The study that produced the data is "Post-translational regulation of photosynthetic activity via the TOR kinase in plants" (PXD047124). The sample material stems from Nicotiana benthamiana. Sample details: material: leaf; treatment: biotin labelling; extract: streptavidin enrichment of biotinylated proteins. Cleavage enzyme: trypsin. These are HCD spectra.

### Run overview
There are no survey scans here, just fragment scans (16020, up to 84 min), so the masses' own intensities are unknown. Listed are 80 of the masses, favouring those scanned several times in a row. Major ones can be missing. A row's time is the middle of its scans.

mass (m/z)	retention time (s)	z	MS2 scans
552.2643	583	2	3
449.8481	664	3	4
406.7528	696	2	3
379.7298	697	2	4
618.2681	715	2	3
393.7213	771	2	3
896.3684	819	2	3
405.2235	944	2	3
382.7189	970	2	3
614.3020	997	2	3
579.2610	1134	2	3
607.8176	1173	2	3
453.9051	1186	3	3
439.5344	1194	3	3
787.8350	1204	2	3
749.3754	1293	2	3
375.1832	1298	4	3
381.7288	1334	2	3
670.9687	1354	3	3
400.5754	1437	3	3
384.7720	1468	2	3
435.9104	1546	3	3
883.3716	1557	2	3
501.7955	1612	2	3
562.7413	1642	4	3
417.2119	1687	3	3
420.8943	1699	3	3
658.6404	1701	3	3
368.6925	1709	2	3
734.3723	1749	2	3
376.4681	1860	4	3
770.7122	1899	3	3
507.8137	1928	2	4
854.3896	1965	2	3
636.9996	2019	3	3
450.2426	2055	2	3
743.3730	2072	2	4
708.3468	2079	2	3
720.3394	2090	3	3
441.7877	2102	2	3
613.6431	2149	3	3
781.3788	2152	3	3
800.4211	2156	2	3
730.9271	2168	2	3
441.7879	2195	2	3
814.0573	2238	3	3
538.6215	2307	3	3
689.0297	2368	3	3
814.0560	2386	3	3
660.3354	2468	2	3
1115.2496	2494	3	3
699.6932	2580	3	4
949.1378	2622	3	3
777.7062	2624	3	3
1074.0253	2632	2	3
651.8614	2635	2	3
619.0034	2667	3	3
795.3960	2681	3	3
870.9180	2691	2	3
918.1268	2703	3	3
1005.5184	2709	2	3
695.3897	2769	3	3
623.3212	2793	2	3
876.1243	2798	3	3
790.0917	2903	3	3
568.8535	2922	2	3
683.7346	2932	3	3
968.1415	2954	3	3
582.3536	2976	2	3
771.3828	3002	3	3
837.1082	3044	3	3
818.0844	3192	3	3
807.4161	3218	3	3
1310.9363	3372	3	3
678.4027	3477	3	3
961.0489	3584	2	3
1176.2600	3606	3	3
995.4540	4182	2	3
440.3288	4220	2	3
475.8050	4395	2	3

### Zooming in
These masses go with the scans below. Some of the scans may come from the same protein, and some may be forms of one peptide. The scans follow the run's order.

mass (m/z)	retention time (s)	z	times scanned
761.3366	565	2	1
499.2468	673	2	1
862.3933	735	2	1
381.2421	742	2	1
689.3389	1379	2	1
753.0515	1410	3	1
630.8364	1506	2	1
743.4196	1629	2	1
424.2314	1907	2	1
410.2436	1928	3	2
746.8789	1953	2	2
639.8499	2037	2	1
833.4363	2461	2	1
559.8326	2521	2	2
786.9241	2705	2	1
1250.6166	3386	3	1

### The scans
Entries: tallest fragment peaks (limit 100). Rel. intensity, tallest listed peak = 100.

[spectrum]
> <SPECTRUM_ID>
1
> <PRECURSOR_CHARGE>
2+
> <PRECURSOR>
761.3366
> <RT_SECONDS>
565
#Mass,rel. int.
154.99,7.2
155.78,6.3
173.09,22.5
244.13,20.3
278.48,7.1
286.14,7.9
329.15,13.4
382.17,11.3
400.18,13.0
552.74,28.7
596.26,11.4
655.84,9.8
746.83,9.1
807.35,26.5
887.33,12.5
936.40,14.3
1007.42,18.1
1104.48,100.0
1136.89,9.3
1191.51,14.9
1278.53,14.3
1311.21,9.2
Proposed peptides:
- TAASSPAEGSDSAGDAK 90%
Protein: Triose phosphate/phosphate translocator, chloroplastic (LOC104246205, A0A1U7YN51, Nicotiana sylvestris)
Matched peaks: [(1104.48, "y12"), (552.74, "y12++"), (807.35, "y9"), (173.09, "b2"), (244.13, "b3"), (1007.42, "y11"), (1191.51, "y13"), (1278.53, "y14"), (400.18, "b5-H2O"), (596.26, "y13++")]

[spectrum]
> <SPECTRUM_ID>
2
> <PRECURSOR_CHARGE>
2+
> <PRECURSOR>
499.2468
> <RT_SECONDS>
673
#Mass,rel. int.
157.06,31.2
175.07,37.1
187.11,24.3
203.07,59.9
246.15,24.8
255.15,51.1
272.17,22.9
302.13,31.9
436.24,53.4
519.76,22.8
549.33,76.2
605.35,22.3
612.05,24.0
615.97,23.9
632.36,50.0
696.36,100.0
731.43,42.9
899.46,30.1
Proposed peptides:
- SDVM(ox)ITSTK 99%
Protein: Membrane protein of ER body-like protein isoform X1 (LOC104242138, A0A1U7Y0K2, Nicotiana sylvestris)
Matched peaks: [(696.36, "y6"), (549.33, "y5"), (203.07, "b2"), (436.24, "y4"), (632.36, "y6-CH4SO"), (731.43, "y7-CH4SO"), (175.07, "a2"), (302.13, "b3")]

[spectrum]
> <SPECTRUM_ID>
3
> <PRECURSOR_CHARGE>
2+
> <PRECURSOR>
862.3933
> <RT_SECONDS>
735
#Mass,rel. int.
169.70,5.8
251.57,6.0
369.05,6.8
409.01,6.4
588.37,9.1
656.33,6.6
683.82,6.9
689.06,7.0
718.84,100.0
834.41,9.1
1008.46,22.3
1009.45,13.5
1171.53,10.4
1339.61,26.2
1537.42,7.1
Proposed peptides:
- ESAPPAYSSSGTQEAGGK 90%
Protein: Membrane protein of ER body-like protein isoform X1 (LOC104242138, A0A1U7Y0K2, Nicotiana sylvestris)
Matched peaks: [(718.84, "y15++"), (1339.61, "y14"), (1008.46, "y11"), (1171.53, "y12")]

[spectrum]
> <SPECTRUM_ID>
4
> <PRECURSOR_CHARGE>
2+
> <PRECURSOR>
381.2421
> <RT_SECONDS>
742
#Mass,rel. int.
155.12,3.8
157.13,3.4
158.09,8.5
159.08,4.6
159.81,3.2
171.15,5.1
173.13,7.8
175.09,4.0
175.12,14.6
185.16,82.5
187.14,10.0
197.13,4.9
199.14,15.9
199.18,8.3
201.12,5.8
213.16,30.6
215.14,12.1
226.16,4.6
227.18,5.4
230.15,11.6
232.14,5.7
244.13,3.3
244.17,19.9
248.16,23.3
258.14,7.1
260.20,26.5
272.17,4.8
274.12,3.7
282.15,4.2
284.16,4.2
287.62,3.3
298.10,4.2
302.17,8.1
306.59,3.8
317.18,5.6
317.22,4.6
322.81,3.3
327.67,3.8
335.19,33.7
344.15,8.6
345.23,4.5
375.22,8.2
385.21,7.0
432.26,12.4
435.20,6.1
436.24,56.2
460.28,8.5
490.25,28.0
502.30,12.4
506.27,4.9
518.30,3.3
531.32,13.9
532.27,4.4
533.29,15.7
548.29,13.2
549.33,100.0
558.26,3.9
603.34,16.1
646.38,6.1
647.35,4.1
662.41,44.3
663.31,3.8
Proposed peptides:
- VLITSTK 98%
Protein: Membrane protein of ER body-like protein isoform X1 (LOC104242138, A0A1U7Y0K2, Nicotiana sylvestris)
Matched peaks: [(549.33, "y5"), (185.16, "a2"), (436.24, "y4"), (662.41, "y6"), (335.19, "y3"), (213.16, "b2"), (248.16, "y2"), (531.32, "y5-H2O"), (215.14, "int(IT)"), (230.15, "y2-H2O"), (187.14, "int(IT-CO)"), (199.18, "int(LI-CO)"), (302.17, "int(ITS)"), (317.18, "y3-H2O"), (227.18, "int(LI)"), (197.13, "int(IT-H2O)"), (284.16, "int(ITS-H2O)")]

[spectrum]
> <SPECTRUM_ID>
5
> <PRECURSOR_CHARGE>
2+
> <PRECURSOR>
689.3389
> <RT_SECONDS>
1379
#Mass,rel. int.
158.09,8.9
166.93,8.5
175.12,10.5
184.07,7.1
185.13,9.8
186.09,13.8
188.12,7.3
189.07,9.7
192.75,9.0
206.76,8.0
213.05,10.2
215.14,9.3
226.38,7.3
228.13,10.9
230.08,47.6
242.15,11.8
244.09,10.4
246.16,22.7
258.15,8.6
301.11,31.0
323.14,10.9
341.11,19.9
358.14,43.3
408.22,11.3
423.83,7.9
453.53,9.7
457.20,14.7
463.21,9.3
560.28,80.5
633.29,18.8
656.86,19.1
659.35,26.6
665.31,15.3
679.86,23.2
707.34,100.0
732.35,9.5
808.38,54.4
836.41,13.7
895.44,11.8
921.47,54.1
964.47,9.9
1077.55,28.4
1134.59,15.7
Proposed peptides:
- NDAGVLTPSDNFK 99%
Protein: a variant or close relative of Membrane protein of ER body-like protein isoform X1 (LOC104242138, A0A1U7Y0K2, Nicotiana sylvestris)
Matched peaks: [(707.34, "y6"), (808.38, "y7"), (921.47, "y8"), (230.08, "b2"), (358.14, "b4"), (301.11, "b3"), (1077.55, "y10"), (341.11, "b4-NH3"), (457.20, "b5"), (408.22, "y3"), (228.13, "int(AGV)"), (244.09, "int(DAG)"), (213.05, "b2-NH3"), (215.14, "int(LT)")]

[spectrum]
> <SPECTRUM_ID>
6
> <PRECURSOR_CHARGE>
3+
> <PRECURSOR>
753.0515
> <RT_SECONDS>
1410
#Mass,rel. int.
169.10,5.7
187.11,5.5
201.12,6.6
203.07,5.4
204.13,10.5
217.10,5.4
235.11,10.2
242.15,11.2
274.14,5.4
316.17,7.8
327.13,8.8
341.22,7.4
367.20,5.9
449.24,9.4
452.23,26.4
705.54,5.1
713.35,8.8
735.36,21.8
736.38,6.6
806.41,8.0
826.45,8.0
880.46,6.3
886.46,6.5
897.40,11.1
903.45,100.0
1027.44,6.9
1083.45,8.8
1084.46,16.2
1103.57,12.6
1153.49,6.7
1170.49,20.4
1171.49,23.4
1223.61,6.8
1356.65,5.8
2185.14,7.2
Proposed peptides:
- IQVSNGNLAQESLPASQQTGSK 90%
Protein: Membrane protein of ER body-like protein isoform X1 (LOC104242138, A0A1U7Y0K2, Nicotiana sylvestris)
Matched peaks: [(903.45, "y9"), (452.23, "y9++"), (735.36, "y7"), (1103.57, "y11"), (242.15, "b2"), (713.35, "b7"), (806.41, "y8"), (826.45, "b8"), (341.22, "b3"), (1223.61, "b12-H2O"), (201.12, "int(SL)"), (880.46, "b9-NH3"), (169.10, "int(PA)"), (187.11, "int(VS)"), (274.14, "y3-NH3")]
Likely co-fragmented peptide: FSVSGEGEGDATYGK (2+, m/z 752.33): y2 204.13, b2 235.11, y3 367.20, y9 897.40, y11 1083.45, y12 1170.49

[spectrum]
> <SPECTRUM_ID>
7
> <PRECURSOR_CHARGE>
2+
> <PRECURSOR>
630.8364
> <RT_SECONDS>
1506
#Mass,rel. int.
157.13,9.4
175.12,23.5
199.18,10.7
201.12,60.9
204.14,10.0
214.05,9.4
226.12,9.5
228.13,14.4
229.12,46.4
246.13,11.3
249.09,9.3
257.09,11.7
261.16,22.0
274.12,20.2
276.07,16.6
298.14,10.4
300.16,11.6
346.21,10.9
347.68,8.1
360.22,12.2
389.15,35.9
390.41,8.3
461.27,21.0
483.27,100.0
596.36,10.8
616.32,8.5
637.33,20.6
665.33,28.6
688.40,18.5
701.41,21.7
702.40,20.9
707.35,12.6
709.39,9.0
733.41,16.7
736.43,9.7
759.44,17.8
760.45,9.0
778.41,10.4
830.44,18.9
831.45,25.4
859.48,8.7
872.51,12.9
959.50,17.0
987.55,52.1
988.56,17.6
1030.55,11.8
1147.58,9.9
Proposed peptides:
- LC(cam)DLANITVNK 99%
Protein: Serine hydroxymethyltransferase (LOC107800464, A0A1S4ARC4, Nicotiana tabacum)
Matched peaks: [(987.55, "y9"), (389.15, "b3"), (261.16, "y2"), (461.27, "y4"), (274.12, "b2"), (688.40, "y6"), (759.44, "y7"), (872.51, "y8"), (360.22, "y3"), (300.16, "int(DLA)"), (246.13, "a2"), (1147.58, "y10")]

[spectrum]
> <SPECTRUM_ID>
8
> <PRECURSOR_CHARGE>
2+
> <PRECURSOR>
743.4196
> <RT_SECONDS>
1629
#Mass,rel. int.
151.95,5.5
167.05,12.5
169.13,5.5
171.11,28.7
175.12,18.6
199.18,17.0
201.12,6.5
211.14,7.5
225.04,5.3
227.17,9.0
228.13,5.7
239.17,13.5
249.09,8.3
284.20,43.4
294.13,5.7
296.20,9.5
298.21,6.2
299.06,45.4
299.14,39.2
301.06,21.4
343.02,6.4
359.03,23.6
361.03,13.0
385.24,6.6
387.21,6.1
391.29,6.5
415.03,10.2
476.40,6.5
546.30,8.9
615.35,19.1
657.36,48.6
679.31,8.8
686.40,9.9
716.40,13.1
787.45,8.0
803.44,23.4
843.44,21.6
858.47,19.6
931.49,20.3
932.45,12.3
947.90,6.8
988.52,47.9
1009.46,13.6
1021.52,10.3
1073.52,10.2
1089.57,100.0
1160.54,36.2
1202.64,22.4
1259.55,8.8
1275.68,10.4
Proposed peptides:
- VALITGGASGIGAATAR 99%
Protein: Secoisolariciresinol dehydrogenase (SCANT, O50038, Nicotiana tabacum)
Matched peaks: [(1089.57, "y13"), (988.52, "y12"), (284.20, "b3"), (171.11, "b2"), (803.44, "y9"), (1202.64, "y14"), (931.49, "y11"), (175.12, "y1"), (716.40, "y8"), (546.30, "y6"), (385.24, "int(LITG)"), (228.13, "int(GIG)")]

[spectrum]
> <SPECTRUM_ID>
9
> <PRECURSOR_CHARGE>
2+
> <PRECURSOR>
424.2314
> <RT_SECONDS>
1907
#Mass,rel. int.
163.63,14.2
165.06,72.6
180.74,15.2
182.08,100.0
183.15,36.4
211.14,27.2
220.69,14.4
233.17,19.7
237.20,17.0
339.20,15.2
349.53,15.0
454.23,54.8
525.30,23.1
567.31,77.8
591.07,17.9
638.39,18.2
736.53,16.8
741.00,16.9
Proposed peptides:
- NPELLVY 98%
Protein: Uncharacterized protein LOC104245526 (LOC104245526, A0A1U7Y5P7, Nicotiana sylvestris)
Matched peaks: [(182.08, "y1"), (567.31, "b5"), (454.23, "b4")]

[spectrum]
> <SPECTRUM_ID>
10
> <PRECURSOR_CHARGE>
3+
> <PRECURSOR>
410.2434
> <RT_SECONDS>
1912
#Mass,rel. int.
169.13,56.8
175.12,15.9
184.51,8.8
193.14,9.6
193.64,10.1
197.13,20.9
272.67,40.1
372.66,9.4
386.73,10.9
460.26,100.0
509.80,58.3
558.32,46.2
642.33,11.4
Proposed peptides:
- IPVFLDGGVRR 99%
Protein: (S)-2-hydroxy-acid oxidase (LOC104245167, A0A1U7YAR6, Nicotiana sylvestris)
Matched peaks: [(460.26, "y8++"), (509.80, "y9++"), (169.13, "int(PV-CO)"), (558.32, "y10++"), (272.67, "y5++"), (197.13, "int(PV)"), (175.12, "y1"), (642.33, "y6-NH3"), (386.73, "y7++")]

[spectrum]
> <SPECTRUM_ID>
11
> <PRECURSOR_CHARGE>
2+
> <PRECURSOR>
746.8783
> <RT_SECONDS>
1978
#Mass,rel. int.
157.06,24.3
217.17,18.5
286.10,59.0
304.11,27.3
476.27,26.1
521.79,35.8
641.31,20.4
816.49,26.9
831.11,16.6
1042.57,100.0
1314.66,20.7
Proposed peptides:
- SSEFPEVQIITDK 90%
Protein: Clathrin assembly protein At2g25430 (LOC104248800, A0A1U7YXG6, Nicotiana sylvestris)
Matched peaks: [(1042.57, "y9"), (286.10, "b3-H2O"), (521.79, "y9++"), (304.11, "b3"), (816.49, "y7"), (476.27, "y4"), (157.06, "b2-H2O")]

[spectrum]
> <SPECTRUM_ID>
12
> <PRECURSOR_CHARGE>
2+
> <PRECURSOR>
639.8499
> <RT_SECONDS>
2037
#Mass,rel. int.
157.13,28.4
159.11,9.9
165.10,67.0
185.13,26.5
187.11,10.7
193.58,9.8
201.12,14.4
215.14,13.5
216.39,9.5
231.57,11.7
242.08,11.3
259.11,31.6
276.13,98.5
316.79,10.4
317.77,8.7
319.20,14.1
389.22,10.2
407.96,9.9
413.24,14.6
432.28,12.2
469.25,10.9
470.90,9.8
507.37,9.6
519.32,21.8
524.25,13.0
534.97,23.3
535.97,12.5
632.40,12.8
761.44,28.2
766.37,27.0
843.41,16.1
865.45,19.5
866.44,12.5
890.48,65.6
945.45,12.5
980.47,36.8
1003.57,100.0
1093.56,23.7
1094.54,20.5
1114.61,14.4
Proposed peptides:
- FQIEELSLATK 99%
Protein: non-specific serine/threonine protein kinase (LOC104213711, A0A1U7V988, Nicotiana sylvestris)
Matched peaks: [(1003.57, "y9"), (276.13, "b2"), (890.48, "y8"), (259.11, "b2-NH3"), (157.13, "int(LA-CO)"), (761.44, "y7"), (185.13, "int(LA)"), (519.32, "y5"), (201.12, "int(LS)"), (319.20, "y3"), (632.40, "y6"), (432.28, "y4"), (389.22, "b3")]

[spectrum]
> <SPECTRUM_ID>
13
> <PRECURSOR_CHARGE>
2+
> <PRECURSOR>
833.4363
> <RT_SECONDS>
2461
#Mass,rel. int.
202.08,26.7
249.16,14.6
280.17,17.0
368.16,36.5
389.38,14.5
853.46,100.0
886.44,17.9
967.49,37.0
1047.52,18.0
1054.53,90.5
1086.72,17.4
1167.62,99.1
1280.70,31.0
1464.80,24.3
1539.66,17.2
Proposed peptides:
- SNPSILSNPSLSFFR 90%
Protein: a variant or close relative of FAM10 family protein At4g22670-like isoform X1 (LOC104229745, A0A1U7WQ81, Nicotiana sylvestris)
Matched peaks: [(853.46, "y7"), (1167.62, "y10"), (1054.53, "y9"), (967.49, "y8"), (368.16, "b4-H2O"), (1280.70, "y11"), (202.08, "b2"), (1464.80, "y13")]

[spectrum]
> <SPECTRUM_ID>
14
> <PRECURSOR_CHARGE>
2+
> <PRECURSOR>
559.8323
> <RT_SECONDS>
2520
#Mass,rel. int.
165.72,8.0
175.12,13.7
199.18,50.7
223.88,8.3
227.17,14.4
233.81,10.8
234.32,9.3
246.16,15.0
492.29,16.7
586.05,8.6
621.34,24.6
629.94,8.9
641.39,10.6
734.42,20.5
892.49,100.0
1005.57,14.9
Proposed peptides:
- LLGTLEGFLR 99%
Protein: Clathrin assembly protein At2g25430 (LOC104248800, A0A1U7YXG6, Nicotiana sylvestris)
Matched peaks: [(892.49, "y8"), (199.18, "a2"), (621.34, "y5"), (734.42, "y6"), (492.29, "y4"), (1005.57, "y9"), (227.17, "b2"), (175.12, "y1")]

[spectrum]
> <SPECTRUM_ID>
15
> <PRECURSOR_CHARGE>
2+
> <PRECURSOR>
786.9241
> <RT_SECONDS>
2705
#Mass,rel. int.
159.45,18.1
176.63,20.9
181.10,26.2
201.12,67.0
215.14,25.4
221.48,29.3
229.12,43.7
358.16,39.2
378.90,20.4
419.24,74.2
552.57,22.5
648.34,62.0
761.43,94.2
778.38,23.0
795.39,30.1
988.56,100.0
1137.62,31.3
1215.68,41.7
Proposed peptides:
- DLENLNLLTQPFR 99%
Protein: Vacuole membrane protein 1 (LOC104246780, A0A1U7YQ42, Nicotiana sylvestris)
Matched peaks: [(988.56, "y8"), (761.43, "y6"), (419.24, "y3"), (201.12, "a2"), (648.34, "y5"), (229.12, "b2"), (1215.68, "y10"), (358.16, "b3"), (795.39, "b7-NH3"), (215.14, "int(LT)")]

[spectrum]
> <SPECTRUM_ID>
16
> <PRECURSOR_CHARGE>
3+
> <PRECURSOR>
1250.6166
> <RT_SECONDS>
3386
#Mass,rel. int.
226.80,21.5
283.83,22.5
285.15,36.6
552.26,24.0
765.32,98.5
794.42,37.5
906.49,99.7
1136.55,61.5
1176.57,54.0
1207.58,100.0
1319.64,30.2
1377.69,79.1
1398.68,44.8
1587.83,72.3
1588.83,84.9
Proposed peptides:
- INGLPGVGEGNNLYPGGQYFDPLGLADDPTTFAELK 60%
Protein: Chlorophyll a-b binding protein, chloroplastic (LOC104242912, A0A1U7XZL5, Nicotiana sylvestris), if the peptide is right
Matched peaks: [(1207.58, "y11"), (906.49, "y8"), (1588.83, "y15 iso1"), (1377.69, "y13"), (1587.83, "y15"), (1136.55, "y10"), (1176.57, "y22++"), (1398.68, "b14"), (794.42, "y15++"), (285.15, "b3")]

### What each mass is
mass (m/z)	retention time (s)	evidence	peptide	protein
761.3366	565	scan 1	TAASSPAEGSDSAGDAK	Triose phosphate/phosphate translocator, chloroplastic (A0A1U7YN51)
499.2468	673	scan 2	SDVM(ox)ITSTK	Membrane protein of ER body-like protein isoform X1 (A0A1U7Y0K2)
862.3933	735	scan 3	ESAPPAYSSSGTQEAGGK	Membrane protein of ER body-like protein isoform X1 (A0A1U7Y0K2)
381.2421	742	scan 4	VLITSTK	Membrane protein of ER body-like protein isoform X1 (A0A1U7Y0K2)
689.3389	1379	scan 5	NDAGVLTPSDNFK	a variant or close relative of Membrane protein of ER body-like protein isoform X1 (A0A1U7Y0K2)
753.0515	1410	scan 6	IQVSNGNLAQESLPASQQTGSK	Membrane protein of ER body-like protein isoform X1 (A0A1U7Y0K2)
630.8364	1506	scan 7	LC(cam)DLANITVNK	Serine hydroxymethyltransferase (A0A1S4ARC4)
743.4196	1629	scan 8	VALITGGASGIGAATAR	SCANT
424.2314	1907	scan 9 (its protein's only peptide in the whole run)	NPELLVY	Uncharacterized protein LOC104245526 (A0A1U7Y5P7) (rests on one peptide)
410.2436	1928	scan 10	IPVFLDGGVRR	(S)-2-hydroxy-acid oxidase (A0A1U7YAR6)
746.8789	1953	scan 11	SSEFPEVQIITDK	Clathrin assembly protein At2g25430 (A0A1U7YXG6)
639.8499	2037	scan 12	FQIEELSLATK	non-specific serine/threonine protein kinase (A0A1U7V988)
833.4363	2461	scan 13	SNPSILSNPSLSFFR	a variant or close relative of FAM10 family protein At4g22670-like isoform X1 (A0A1U7WQ81)
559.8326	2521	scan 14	LLGTLEGFLR	Clathrin assembly protein At2g25430 (A0A1U7YXG6)
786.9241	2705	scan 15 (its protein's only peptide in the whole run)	DLENLNLLTQPFR	Vacuole membrane protein 1 (A0A1U7YQ42) (rests on one peptide)
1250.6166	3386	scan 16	INGLPGVGEGNNLYPGGQYFDPLGLADDPTTFAELK (uncertain)	Chlorophyll a-b binding protein, chloroplastic (A0A1U7XZL5), if the peptide is right

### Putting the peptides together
- Scans 2, 3, 4, 5 and 6: 5 peptides of Membrane protein of ER body-like protein isoform X1 (LOC104242138, A0A1U7Y0K2, Nicotiana sylvestris) or of its close relatives.
- Scans 11 and 14: 2 peptides of Clathrin assembly protein At2g25430 (LOC104248800, A0A1U7YXG6, Nicotiana sylvestris). These scans cover residues 304-326 of its 614 residues.